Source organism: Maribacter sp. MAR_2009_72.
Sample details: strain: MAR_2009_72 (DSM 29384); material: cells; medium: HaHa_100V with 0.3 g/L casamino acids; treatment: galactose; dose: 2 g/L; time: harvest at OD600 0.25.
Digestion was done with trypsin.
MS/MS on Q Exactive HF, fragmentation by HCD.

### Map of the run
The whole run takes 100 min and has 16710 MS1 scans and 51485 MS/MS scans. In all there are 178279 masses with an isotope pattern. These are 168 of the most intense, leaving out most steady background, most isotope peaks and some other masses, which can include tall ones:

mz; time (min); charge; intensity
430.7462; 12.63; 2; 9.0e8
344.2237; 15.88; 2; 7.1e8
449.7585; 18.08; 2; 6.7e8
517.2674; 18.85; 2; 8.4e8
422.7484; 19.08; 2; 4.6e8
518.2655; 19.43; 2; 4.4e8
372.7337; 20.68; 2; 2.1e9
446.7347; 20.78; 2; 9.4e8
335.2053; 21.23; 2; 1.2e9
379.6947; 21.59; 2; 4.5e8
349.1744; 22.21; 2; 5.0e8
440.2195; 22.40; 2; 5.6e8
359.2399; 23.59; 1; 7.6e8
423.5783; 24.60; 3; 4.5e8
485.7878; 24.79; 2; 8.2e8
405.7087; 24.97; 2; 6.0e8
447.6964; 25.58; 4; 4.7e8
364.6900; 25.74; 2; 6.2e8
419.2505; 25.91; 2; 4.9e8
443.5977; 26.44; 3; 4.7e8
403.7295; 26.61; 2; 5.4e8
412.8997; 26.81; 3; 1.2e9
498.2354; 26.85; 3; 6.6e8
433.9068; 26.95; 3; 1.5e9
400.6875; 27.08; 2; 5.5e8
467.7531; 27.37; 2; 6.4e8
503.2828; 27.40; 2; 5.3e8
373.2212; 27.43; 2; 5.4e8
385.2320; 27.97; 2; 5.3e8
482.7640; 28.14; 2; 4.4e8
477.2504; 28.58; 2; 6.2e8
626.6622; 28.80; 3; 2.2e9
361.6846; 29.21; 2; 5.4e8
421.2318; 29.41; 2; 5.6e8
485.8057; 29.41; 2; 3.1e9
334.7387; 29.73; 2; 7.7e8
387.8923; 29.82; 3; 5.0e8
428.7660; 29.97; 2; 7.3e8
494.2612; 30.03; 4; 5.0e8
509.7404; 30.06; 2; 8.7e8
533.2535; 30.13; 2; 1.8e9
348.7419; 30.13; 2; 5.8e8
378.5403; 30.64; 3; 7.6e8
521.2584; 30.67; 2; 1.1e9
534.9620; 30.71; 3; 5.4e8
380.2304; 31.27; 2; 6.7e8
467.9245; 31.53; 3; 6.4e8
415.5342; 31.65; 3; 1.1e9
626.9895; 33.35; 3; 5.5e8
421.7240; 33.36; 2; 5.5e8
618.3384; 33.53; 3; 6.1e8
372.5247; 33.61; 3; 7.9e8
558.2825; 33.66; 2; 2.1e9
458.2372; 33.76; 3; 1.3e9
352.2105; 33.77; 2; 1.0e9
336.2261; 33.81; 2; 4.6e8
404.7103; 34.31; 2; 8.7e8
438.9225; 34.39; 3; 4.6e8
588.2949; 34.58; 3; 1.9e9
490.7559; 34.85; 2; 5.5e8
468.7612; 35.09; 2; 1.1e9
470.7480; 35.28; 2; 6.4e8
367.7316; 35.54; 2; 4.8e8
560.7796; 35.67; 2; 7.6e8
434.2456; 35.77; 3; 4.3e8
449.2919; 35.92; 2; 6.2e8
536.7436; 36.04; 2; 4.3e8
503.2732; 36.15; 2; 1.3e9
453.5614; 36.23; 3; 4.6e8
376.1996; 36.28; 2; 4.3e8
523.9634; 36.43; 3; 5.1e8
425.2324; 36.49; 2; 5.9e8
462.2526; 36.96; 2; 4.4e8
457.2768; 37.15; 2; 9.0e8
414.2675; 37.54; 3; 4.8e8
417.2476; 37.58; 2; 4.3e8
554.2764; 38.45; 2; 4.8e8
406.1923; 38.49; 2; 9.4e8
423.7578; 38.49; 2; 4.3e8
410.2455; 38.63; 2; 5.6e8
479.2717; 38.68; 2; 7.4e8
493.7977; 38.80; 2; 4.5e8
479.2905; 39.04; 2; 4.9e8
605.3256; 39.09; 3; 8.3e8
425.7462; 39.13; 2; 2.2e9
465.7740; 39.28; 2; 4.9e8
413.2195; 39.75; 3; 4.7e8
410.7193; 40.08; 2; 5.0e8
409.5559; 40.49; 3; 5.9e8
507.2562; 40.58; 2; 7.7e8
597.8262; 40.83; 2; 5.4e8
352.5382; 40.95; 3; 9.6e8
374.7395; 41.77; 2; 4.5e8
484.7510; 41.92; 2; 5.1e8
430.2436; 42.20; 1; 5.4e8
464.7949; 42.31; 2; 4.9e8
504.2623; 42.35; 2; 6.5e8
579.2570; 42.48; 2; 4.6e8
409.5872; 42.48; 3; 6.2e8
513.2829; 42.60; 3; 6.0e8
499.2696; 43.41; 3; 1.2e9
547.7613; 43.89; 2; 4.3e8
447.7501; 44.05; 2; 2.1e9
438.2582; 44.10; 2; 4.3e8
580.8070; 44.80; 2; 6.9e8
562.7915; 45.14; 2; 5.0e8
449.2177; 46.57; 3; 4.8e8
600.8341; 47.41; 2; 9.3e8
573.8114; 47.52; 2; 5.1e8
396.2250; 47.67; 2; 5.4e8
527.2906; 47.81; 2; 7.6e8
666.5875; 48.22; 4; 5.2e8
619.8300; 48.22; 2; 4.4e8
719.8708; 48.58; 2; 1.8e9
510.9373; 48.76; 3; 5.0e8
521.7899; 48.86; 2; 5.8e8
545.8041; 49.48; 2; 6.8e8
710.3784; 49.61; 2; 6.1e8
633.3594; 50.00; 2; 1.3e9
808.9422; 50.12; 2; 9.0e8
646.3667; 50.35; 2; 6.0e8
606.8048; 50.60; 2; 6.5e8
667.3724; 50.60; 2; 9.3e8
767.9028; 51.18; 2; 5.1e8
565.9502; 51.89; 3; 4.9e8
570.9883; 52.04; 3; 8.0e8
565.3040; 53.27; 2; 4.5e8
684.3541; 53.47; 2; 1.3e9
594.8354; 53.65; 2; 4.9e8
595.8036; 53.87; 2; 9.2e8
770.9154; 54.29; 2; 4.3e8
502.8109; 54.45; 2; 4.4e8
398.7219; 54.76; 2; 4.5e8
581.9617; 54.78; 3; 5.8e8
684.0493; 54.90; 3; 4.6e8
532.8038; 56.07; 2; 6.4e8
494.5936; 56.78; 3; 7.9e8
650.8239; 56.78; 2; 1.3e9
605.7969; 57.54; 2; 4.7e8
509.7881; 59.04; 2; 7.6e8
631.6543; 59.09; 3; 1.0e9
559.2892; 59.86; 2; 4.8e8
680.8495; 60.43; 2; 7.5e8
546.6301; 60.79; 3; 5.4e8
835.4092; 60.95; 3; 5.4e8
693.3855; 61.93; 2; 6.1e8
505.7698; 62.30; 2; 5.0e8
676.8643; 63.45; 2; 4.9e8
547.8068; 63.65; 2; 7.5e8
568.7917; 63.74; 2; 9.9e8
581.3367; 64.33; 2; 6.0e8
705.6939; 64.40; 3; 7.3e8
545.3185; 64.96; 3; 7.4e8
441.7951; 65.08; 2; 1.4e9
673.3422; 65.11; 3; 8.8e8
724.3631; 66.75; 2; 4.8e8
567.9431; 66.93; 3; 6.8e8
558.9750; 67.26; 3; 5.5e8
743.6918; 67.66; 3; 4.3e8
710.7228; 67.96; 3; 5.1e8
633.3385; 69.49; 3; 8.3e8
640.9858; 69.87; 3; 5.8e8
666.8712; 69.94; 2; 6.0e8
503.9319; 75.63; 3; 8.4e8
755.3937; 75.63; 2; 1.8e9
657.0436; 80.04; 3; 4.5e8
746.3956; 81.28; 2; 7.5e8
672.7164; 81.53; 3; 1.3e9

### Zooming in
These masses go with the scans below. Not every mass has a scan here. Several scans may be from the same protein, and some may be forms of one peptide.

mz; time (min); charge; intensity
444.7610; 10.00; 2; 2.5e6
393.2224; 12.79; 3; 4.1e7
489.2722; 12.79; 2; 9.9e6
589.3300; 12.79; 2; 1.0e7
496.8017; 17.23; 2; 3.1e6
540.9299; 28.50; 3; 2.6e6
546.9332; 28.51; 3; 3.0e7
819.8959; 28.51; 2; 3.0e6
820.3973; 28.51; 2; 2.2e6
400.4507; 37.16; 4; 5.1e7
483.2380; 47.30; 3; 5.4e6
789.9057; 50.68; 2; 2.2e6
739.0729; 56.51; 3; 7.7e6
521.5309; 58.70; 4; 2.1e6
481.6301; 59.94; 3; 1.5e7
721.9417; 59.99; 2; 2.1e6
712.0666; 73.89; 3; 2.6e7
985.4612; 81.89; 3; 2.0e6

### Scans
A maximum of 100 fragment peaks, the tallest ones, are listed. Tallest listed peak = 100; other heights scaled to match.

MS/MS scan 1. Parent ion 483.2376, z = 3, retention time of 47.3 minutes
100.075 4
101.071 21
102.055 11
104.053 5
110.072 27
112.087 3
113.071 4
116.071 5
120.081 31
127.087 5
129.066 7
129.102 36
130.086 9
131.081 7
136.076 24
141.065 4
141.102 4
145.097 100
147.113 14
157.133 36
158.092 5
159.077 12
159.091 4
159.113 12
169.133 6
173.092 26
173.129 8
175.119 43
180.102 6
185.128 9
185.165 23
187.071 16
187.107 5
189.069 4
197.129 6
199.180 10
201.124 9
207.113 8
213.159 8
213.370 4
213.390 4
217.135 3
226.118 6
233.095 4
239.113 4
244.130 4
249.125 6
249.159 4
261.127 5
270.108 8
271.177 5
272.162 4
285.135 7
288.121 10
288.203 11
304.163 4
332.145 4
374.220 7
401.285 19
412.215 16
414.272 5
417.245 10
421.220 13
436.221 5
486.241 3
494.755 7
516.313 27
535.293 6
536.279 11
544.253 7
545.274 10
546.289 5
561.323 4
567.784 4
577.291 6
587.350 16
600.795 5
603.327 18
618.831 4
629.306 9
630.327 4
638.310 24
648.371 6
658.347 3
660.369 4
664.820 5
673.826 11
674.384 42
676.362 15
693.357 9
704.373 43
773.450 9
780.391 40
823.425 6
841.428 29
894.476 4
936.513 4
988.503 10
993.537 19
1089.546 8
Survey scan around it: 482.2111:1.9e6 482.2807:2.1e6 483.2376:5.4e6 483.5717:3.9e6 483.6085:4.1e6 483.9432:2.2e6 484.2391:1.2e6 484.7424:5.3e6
Best match: TAGETFHTWLER
ID confidence: 99%
From: cytochrome-c oxidase (SAMN05192545_0880, A0ABY0U6P7, Maribacter dokdonensis)
What each peak is: y1 175.12, y2 304.16, y3 417.25, y4 603.33, y5 704.37, y6 841.43, y6(2+) 421.22, y7 988.50, y7(2+) 494.76, y8 1089.55, y8(2+) 545.27, y10(2+) 638.31, y11(2+) 673.83, b2 173.09, y1-NH3 158.09, y6-H2O 823.43, y6-H2O(2+) 412.22, y7-NH3(2+) 486.24, y8-H2O(2+) 536.28, y9-H2O(2+) 600.80, y10-H2O(2+) 629.31, y11-H2O(2+) 664.82, a2 145.10, int. AG-CO 101.07, int. AG 129.07, int. GE-CO 159.08, int. GE 187.07, int. HT 239.11, int. TF 249.13, int. GET-H2O 270.11, int. FH 285.14, int. GET 288.12, immonium E 102.06, immonium H 110.07, immonium R-NH3 112.09, immonium F 120.08, immonium W 159.09
Further peaks fit a co-eluting peptide: VLDKGYVSADLLR (3+), giving b2 213.16, y2 288.20, y3 401.29, y4 516.31, y5 587.35, y6 674.38, b6 676.36, y7 773.45, y8 936.51, y9 993.54

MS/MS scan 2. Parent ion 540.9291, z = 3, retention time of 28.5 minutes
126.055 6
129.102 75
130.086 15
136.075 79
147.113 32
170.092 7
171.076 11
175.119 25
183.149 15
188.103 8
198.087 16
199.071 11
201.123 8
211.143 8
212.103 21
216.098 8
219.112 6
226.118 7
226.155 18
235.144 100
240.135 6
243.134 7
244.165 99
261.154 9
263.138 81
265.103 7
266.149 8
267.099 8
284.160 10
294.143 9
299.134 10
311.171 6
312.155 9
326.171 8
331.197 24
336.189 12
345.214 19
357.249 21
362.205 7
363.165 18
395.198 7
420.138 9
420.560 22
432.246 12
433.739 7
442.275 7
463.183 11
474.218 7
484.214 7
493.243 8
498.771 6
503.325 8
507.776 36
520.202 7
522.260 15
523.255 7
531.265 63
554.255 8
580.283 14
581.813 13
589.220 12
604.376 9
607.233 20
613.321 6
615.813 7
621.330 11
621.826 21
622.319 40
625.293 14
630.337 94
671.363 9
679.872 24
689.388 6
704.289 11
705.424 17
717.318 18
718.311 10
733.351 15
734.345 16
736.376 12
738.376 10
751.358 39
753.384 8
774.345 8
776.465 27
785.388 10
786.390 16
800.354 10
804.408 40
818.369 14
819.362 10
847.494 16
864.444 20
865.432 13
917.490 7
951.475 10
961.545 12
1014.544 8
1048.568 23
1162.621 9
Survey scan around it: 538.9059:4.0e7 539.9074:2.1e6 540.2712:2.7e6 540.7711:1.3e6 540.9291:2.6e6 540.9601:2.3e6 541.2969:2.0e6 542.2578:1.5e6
Best match: SGT(-h2o)YTDPIDEKTPSK
ID confidence: 40%
Alternatives: S(-h2o)GTYTDPIDEKTPSK [40%]; anything else [20%]
These differ only in where the modification sits.
What each peak is under the best match: y1 147.11, y3 331.20, y4 432.25, y6 689.39, y7 804.41, y8 917.49, y9 1014.54, y9(2+) 507.78, y11(2+) 615.81, b6 607.23, b7 704.29, y1-H2O 129.10, y1-NH3 130.09, y6-H2O(2+) 336.19, y9-H2O(2+) 498.77, b6-H2O 589.22, immonium Y 136.08

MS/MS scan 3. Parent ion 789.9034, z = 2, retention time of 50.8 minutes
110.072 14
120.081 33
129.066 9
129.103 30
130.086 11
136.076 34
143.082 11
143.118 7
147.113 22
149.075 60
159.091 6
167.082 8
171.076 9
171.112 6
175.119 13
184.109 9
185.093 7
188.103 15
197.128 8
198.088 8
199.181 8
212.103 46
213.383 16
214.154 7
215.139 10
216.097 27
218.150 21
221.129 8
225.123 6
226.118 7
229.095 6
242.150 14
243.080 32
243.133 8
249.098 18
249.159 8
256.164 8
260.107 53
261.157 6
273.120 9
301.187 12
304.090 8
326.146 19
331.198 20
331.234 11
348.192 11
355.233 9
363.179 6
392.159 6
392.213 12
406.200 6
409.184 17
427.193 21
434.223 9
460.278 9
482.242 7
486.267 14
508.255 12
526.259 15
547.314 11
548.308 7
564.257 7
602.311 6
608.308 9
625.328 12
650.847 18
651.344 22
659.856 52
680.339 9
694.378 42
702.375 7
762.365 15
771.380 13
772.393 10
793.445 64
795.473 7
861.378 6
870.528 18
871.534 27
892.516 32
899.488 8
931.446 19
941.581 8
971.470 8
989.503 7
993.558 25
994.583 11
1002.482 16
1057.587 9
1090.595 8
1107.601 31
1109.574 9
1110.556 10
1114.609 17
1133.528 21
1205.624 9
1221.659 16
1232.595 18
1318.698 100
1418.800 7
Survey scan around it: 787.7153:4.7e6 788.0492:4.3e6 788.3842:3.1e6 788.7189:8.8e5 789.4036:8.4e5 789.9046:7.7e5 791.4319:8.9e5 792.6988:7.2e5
Best match: MQPNNTVVSFELAK selected as M+1
ID confidence: 99%
What each peak is: y1 147.11, y2 218.15, y3 331.23, y4 460.28, y6 694.38, y7 793.45, y8 892.52, y9 993.56, y10 1107.60, y11 1221.66, y12 1318.70, y12(2+) 659.86, b2 260.11, b9 971.47, y1-H2O 129.10, y1-NH3 130.09, y12-H2O(2+) 650.85, y12-NH3(2+) 651.34, b2-NH3 243.08, int. PNN 326.15, int. PNNT 427.19, int. PNNTV 526.26, int. PNNTVV 625.33, immonium F 120.08

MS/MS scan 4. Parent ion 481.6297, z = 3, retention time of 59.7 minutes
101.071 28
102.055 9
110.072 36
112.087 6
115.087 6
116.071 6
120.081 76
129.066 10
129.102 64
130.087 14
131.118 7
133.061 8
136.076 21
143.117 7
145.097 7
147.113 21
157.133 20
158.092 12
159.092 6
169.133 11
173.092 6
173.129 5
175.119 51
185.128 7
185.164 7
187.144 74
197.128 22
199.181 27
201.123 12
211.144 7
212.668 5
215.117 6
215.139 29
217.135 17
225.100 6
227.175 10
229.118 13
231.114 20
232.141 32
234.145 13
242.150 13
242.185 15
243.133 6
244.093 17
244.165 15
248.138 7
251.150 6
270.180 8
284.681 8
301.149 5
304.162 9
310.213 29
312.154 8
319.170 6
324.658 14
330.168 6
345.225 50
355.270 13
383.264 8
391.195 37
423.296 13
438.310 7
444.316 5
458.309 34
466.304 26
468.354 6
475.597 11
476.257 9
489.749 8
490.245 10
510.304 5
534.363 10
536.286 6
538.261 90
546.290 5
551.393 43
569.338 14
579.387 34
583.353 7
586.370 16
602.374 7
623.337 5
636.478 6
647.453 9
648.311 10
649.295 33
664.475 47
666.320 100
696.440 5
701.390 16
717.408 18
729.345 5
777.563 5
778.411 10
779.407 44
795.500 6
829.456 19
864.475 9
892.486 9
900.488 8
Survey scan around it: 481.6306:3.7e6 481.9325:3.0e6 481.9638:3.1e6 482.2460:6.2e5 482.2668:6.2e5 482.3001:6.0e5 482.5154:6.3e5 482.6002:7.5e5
Best match: LKLPVIIQFSER
ID confidence: 98%
What each peak is: y1 175.12, y2 304.16, y3 391.20, y4 538.26, y5 666.32, y6 779.41, y7 892.49, b2 242.19, b3 355.27, b5 551.39, b6 664.48, b7 777.56, y1-NH3 158.09, y5-H2O 648.31, y5-NH3 649.30, y5-H2O(2+) 324.66, b3-H2O(2+) 169.13, b5-NH3 534.36, b6-NH3 647.45, a6 636.48, int. LPV 310.21, int. LPVI 423.30, int. KLPV 438.31, immonium Q 101.07, immonium E 102.06, immonium R-NH3 112.09, immonium F 120.08

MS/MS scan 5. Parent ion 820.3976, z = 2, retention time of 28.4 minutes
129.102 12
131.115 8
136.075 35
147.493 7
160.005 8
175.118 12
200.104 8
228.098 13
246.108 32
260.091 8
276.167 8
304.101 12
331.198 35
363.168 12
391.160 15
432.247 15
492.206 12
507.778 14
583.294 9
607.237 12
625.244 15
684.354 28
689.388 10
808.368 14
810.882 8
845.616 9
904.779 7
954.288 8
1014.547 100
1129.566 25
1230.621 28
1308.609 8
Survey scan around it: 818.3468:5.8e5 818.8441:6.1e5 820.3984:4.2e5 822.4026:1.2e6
Best match: SGTYTDPIDEKTPSK selected as M+1
ID confidence: 99%
What each peak is: y3 331.20, y4 432.25, y6 689.39, y9 1014.55, y9(2+) 507.78, y10 1129.57, y11 1230.62, b3 246.11, b6 625.24, b12 1308.61, y1-H2O 129.10, b3-H2O 228.10, b4-H2O 391.16, b5-H2O 492.21, b6-H2O 607.24, prec-H2O(2+) 810.88, int. PIDEKT 684.35, immonium Y 136.08

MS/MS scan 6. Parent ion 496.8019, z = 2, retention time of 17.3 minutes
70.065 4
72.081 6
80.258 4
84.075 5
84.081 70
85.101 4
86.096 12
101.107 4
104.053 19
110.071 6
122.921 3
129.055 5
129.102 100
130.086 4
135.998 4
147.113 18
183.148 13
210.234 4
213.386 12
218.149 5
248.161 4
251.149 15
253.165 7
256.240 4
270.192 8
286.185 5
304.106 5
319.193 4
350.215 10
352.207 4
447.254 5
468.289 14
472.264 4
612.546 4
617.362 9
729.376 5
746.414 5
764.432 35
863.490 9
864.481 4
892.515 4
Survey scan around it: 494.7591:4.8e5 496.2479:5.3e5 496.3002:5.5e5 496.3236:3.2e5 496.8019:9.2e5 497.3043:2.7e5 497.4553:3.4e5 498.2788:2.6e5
Best match: KVFAVQTAK selected as M+1
ID confidence: 99%
What each peak is: y1 147.11, y2 218.15, y3 319.19, y4 447.25, y6 617.36, y7 764.43, y8 863.49, y1-H2O 129.10, y1-NH3 130.09, y7-H2O 746.41, a1 101.11, immonium V 72.08, immonium K-NH3 84.08

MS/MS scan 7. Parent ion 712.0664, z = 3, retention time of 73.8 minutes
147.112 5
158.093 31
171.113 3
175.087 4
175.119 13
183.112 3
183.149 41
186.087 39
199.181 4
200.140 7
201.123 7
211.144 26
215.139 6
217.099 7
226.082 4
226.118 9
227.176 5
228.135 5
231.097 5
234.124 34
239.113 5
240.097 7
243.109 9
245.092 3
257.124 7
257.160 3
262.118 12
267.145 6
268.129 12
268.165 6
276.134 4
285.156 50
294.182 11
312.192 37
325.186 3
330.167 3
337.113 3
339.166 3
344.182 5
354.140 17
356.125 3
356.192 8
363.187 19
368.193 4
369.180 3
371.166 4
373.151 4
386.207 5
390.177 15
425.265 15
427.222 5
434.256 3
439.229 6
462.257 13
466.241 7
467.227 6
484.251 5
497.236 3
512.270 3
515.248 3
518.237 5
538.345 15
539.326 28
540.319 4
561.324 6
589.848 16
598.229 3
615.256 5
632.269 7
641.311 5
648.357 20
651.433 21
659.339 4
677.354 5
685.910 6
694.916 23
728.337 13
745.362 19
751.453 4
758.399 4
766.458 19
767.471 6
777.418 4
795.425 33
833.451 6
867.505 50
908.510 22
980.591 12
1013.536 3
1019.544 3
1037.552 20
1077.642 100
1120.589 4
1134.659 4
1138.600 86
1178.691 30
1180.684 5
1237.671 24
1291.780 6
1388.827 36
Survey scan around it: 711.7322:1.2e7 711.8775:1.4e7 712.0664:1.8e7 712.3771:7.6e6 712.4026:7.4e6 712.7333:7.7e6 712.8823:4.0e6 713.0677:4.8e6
Best match: NFQQNLPITPITDIILHR selected as M+1
ID confidence: 99%
What each peak is: y1 175.12, y3 425.27, y4 538.35, y5 651.43, y6 766.46, y7 867.51, y7(2+) 434.26, y8 980.59, y9 1077.64, y9(2+) 539.33, y10 1178.69, y10(2+) 589.85, y11 1291.78, y12 1388.83, y12(2+) 694.92, y13(2+) 751.45, b2 262.12, b3 390.18, b4 518.24, b6 745.36, y1-NH3 158.09, y12-H2O(2+) 685.91, b2-NH3 245.09, b3-NH3 373.15, b5-NH3 615.26, b6-NH3 728.34, a2 234.12, int. LP-CO 183.15, int. II-CO 199.18, int. NL-CO 200.14, int. LP 211.14, int. IT 215.14, int. II 227.18, int. NL 228.14, int. QN 243.11, int. QQ 257.12, int. FQ 276.13, int. PIT-H2O 294.18, int. PIT 312.19, int. NLP 325.19, int. ITD 330.17, int. QNL 356.19, int. QQN 371.17, int. PITD 427.22, int. QQNL 484.25

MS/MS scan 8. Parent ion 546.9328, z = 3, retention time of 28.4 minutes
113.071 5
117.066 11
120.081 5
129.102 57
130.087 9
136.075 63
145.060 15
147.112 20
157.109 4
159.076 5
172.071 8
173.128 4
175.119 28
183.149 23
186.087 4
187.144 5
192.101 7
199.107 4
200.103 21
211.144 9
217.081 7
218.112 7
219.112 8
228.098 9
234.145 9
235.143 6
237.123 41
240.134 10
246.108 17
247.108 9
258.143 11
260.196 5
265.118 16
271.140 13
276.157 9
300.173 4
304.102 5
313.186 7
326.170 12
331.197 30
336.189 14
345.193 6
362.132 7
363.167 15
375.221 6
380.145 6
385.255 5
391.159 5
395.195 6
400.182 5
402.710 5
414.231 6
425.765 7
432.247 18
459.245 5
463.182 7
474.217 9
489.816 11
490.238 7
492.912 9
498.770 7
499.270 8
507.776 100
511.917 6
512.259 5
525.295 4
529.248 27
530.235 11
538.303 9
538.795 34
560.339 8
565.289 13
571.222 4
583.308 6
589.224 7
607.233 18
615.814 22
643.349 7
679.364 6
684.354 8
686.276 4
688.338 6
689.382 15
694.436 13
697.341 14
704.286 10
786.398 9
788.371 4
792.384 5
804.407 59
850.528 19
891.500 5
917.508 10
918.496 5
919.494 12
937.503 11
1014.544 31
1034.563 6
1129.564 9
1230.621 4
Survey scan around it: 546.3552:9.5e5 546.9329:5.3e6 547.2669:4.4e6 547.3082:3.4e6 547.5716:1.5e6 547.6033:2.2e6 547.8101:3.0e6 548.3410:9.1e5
Best match: SGTYTDPIDEKTPSK
ID confidence: 99%
What each peak is: y1 147.11, y2 234.15, y3 331.20, y4 432.25, y5 560.34, y6 689.38, y6(2+) 345.19, y7 804.41, y7(2+) 402.71, y8(2+) 459.25, y9 1014.54, y9(2+) 507.78, y10 1129.56, y10(2+) 565.29, y11 1230.62, y11(2+) 615.81, y12(2+) 697.34, b2 145.06, b3 246.11, y1-H2O 129.10, y1-NH3 130.09, y3-H2O 313.19, y4-H2O 414.23, y6-H2O(2+) 336.19, y7-H2O 786.40, y9-H2O(2+) 498.77, y12-H2O(2+) 688.34, b3-H2O 228.10, b4-H2O 391.16, b6-H2O 607.23, b7-H2O 704.29, a2 117.07, a3 218.11, int. GT 159.08, int. PI-CO 183.15, int. TP 199.11, int. PI 211.14, int. TD 217.08, int. TY-CO 237.12, int. EK-H2O 240.13, int. TY-H2O 247.11, int. EK 258.14, int. TY 265.12, int. DPI 326.17, int. YTD-H2O 362.13, int. YTD 380.15, int. DEKT 474.22, int. PIDEK 583.31, int. PIDEKT 684.35, immonium Y 136.08, y9-H2O(2+) isotope 499.27

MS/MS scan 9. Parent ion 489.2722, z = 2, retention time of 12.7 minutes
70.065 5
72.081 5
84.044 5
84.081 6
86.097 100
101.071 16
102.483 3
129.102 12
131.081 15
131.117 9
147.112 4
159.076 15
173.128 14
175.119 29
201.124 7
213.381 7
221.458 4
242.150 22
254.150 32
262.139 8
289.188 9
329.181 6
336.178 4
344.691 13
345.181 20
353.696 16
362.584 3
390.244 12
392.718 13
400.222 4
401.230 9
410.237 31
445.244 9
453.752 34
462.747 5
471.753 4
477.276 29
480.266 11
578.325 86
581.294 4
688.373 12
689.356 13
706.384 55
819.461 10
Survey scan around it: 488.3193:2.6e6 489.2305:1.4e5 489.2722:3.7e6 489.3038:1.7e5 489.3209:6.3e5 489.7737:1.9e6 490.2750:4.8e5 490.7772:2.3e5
Best match: ASLQTSSKR
ID confidence: 99%
From: DUF4295 domain-containing protein (SAMN05192540_0140, A0A1H4J524, Maribacter dokdonensis)
What each peak is: y1 175.12, y3 390.24, y4 477.28, y5 578.33, y6 706.38, y6(2+) 353.70, y7 819.46, y7(2+) 410.24, y8(2+) 453.75, b2 159.08, b4 400.22, y6-H2O 688.37, y6-NH3 689.36, y6-H2O(2+) 344.69, y6-NH3(2+) 345.18, y7-H2O(2+) 401.23, y8-NH3(2+) 445.24, b3-H2O 254.15, a2 131.08, prec-H2O(2+) 480.27, int. SL-CO 173.13, int. SL 201.12, int. LQ 242.15, int. SLQ 329.18, immonium Q-NH3 84.04, immonium K-NH3 84.08, immonium L/I 86.10, immonium Q 101.07

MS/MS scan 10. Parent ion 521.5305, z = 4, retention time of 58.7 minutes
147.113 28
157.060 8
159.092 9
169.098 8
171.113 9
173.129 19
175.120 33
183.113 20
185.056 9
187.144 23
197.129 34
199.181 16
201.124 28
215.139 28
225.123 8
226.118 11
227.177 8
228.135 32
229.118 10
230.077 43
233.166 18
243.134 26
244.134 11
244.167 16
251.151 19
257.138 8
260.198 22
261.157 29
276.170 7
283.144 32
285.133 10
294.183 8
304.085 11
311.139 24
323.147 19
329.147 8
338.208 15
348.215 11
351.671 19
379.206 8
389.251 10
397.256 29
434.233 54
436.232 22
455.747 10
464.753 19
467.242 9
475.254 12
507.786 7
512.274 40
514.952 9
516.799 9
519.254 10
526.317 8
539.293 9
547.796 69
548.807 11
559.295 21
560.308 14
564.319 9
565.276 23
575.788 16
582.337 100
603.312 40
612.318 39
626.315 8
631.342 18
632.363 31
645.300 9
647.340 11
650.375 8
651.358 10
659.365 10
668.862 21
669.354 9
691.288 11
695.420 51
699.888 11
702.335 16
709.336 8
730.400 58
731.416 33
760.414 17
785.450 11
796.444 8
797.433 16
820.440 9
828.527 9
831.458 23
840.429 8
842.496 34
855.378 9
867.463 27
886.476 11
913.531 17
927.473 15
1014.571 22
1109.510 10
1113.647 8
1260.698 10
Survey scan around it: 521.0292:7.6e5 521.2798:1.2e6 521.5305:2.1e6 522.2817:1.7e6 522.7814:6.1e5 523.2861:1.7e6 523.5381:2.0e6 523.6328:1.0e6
Best match: LNN(deam)VNQHFVTAFLGQHLK selected as M+2
ID confidence: 40%
Alternatives: LN(deam)NVNQHFVTAFLGQHLK selected as M+2 [40%]; anything else [20%]
What each peak is under the best match: y1 147.11, y2 260.20, y3 397.26, y5 582.34, y6 695.42, y6(2+) 348.22, y7 842.50, y8 913.53, y9 1014.57, y9(2+) 507.79, y10 1113.65, y11 1260.70, y14(2+) 820.44, b2 228.14, y10-NH3(2+) 548.81, b10-H2O(2+) 575.79, int. GQH 323.15, int. NN(deam)V 329.15, int. LGQH 436.23

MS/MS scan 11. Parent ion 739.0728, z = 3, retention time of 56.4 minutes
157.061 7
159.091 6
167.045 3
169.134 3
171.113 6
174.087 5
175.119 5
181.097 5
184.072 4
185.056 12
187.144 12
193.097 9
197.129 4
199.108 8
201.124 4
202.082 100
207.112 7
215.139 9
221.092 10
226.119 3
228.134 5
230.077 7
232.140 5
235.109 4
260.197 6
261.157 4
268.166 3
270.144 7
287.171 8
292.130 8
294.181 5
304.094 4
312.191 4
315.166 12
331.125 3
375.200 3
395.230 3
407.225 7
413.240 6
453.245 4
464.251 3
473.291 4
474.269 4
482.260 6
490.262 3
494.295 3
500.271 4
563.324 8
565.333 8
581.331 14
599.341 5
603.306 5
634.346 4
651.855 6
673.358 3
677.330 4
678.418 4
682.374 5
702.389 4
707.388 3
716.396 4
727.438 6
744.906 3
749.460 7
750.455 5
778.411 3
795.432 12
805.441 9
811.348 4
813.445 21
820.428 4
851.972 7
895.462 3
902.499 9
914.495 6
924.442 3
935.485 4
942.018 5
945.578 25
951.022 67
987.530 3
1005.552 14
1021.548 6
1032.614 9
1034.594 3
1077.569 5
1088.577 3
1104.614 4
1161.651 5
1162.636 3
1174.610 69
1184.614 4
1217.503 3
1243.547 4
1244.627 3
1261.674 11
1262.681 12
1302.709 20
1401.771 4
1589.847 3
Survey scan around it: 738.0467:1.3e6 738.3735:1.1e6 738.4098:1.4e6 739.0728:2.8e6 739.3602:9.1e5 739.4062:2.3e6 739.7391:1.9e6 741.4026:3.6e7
Best match: SNIPTITSVKPYTPLELEGR
ID confidence: 99%
From: cytochrome-c oxidase (SAMN05192545_0880, A0ABY0U6P7, Maribacter dokdonensis)
What each peak is: y1 175.12, y2 232.14, y3(2+) 181.10, y4 474.27, y5 603.31, y6 716.40, y7 813.45, y7(2+) 407.23, y8 914.50, y9 1077.57, y10 1174.61, y11 1302.71, y11(2+) 651.86, y12 1401.77, y13(2+) 744.91, y14 1589.85, y14(2+) 795.43, y15(2+) 851.97, y16(2+) 902.50, y17(2+) 951.02, y17(3+) 634.35, b2 202.08, b3 315.17, y17-H2O(2+) 942.02, b2-H2O 184.07, b2-NH3 185.06, a2 174.09, a3 287.17, int. PT-CO 171.11, int. TI-CO 187.14, int. TI-H2O 197.13, int. PT 199.11, int. TI 215.14, int. NI 228.13, int. IPT-H2O 294.18, int. IPT 312.19, int. PTIT 413.24, int. KPYT 490.26, int. PTITS 500.27, int. PTITSV 599.34

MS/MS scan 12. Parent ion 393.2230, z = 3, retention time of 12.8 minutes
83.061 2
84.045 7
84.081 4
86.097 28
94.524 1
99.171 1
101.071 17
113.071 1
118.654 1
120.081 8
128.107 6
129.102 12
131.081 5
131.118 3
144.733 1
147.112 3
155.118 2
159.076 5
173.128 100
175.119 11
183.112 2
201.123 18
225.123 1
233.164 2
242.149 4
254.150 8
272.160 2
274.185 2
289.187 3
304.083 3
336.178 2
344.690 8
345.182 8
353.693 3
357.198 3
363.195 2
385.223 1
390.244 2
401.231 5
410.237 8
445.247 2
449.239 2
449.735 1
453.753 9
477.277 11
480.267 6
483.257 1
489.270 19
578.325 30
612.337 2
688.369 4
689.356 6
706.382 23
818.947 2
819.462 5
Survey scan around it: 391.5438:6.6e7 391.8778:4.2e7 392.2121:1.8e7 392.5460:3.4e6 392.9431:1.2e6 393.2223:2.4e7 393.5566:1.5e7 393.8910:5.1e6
Against scan 9, this peptide measures about 200.12 Da heavier. The two peak together, so the shorter may have broken off the longer in the ion source. Recurring here: that scan's y3, y4, y5, y6, y6(2+), y7, y7(2+) and y8(2+).
Best match: TVASLQTSSKR
ID confidence: 99%
From: DUF4295 domain-containing protein (SAMN05192540_0140, A0A1H4J524, Maribacter dokdonensis)
What each peak is: y1 175.12, y3 390.24, y4 477.28, y5 578.33, y6 706.38, y6(2+) 353.69, y7 819.46, y7(2+) 410.24, y8(2+) 453.75, y9(2+) 489.27, b2 201.12, b3 272.16, y6-H2O 688.37, y6-NH3 689.36, y6-H2O(2+) 344.69, y6-NH3(2+) 345.18, y7-H2O(2+) 401.23, y9-H2O(2+) 480.27, b2-H2O 183.11, b3-H2O 254.15, a2 173.13, int. AS-CO 131.08, int. AS 159.08, int. LQ 242.15, immonium Q-NH3 84.05, immonium K-NH3 84.08, immonium L/I 86.10, immonium Q 101.07

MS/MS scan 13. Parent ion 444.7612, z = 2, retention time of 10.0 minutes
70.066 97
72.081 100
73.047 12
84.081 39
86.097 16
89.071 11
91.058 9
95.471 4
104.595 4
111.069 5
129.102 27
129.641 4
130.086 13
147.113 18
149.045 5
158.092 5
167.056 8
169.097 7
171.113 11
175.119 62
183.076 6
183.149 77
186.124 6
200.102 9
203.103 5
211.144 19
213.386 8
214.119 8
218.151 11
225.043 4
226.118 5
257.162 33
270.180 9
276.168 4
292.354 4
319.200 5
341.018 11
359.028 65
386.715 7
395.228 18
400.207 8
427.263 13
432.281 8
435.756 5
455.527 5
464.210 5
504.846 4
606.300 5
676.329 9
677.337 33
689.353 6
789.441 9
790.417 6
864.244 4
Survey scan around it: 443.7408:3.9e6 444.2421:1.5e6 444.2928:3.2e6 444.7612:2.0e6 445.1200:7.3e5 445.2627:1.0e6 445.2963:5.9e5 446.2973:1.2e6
Best match: VNDKLTAK
ID confidence: 80%
Alternatives: VLDKNTAK [5%]
More than one sequence is compatible with the scan.
What each peak is under the best match: y1 147.11, y2 218.15, y3 319.20, y4 432.28, y7 789.44, y7(2+) 395.23, b2 214.12, y1-H2O 129.10, y1-NH3 130.09, y7-NH3(2+) 386.72, a2 186.12, prec-H2O(2+) 435.76, immonium V 72.08, immonium K-NH3 84.08, immonium L/I 86.10

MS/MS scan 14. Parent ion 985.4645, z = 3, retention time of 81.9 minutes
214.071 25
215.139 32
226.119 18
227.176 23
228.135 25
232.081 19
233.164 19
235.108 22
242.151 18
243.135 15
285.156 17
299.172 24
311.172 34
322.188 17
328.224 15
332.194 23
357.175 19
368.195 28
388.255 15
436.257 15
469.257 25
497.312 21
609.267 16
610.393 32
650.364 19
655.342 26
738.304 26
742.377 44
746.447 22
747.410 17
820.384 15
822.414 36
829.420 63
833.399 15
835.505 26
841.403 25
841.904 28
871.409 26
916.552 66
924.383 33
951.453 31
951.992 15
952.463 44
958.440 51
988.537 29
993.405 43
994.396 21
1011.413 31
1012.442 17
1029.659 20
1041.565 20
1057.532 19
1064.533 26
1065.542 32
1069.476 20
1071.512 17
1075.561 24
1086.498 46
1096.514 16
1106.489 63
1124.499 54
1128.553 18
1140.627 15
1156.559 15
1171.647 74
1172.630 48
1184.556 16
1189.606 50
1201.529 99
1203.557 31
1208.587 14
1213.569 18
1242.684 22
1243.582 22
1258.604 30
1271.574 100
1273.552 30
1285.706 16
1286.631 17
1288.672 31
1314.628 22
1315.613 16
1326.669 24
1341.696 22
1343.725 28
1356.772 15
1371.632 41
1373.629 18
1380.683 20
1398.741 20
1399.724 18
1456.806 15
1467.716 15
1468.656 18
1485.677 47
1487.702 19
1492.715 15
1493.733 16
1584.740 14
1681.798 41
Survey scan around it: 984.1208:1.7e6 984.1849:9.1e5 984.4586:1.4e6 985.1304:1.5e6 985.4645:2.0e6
Best match: DGLAHDEWSLFPVNGIDQSESWFFR selected as M+2
ID confidence: 99%
What each peak is: y2 322.19, y3 469.26, y4 655.34, y5 742.38, y6 871.41, y7 958.44, y8 1086.50, y9 1201.53, y10 1314.63, y11 1371.63, y12 1485.68, y13 1584.74, y14 1681.80, y14(2+) 841.40, b4 357.18, b6 609.27, b7 738.30, b8 924.38, b9 1011.41, b10 1124.50, b11 1271.57, b13 1467.72, y8-NH3 1069.48, y12-NH3 1468.66, b9-H2O 993.41, b10-H2O 1106.49, a10 1096.51, a11 1243.58, int. GLA 242.15, int. NGI 285.16, int. PVN 311.17, int. PVNG 368.20, y14(2+) isotope 841.90

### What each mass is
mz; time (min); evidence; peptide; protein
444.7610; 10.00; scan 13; VNDKLTAK (uncertain); -
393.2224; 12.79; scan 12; TVASLQTSSKR; DUF4295 domain-containing protein (A0A1H4J524)
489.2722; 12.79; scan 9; ASLQTSSKR; DUF4295 domain-containing protein (A0A1H4J524)
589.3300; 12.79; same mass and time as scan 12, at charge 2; TVASLQTSSKR; DUF4295 domain-containing protein (A0A1H4J524)
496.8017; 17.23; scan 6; KVFAVQTAK selected as M+1; -
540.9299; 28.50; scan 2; SGT(-h2o)YTDPIDEKTPSK (only a guess); -
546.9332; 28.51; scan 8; SGTYTDPIDEKTPSK; -
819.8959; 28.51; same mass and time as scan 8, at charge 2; SGTYTDPIDEKTPSK; -
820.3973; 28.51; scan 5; SGTYTDPIDEKTPSK selected as M+1; -
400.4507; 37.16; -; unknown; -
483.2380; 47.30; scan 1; TAGETFHTWLER; cytochrome-c oxidase (A0ABY0U6P7)
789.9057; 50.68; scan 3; MQPNNTVVSFELAK selected as M+1; -
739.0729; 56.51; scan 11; SNIPTITSVKPYTPLELEGR; cytochrome-c oxidase (A0ABY0U6P7)
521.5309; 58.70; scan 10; LNN(deam)VNQHFVTAFLGQHLK selected as M+2 (only a guess); -
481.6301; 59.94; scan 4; LKLPVIIQFSER; -
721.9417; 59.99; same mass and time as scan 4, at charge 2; LKLPVIIQFSER; -
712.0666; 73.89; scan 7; NFQQNLPITPITDIILHR selected as M+1; -
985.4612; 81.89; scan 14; DGLAHDEWSLFPVNGIDQSESWFFR selected as M+2; -

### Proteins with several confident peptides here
- Scans 1 and 11: 2 peptides of cytochrome-c oxidase (SAMN05192545_0880, A0ABY0U6P7, Maribacter dokdonensis). These scans cover residues 482-493 and 522-541 of its 734 residues.
- Scans 9 and 12: 2 peptides of DUF4295 domain-containing protein (SAMN05192540_0140, A0A1H4J524, Maribacter dokdonensis). These scans cover residues 5-15 of its 50 residues.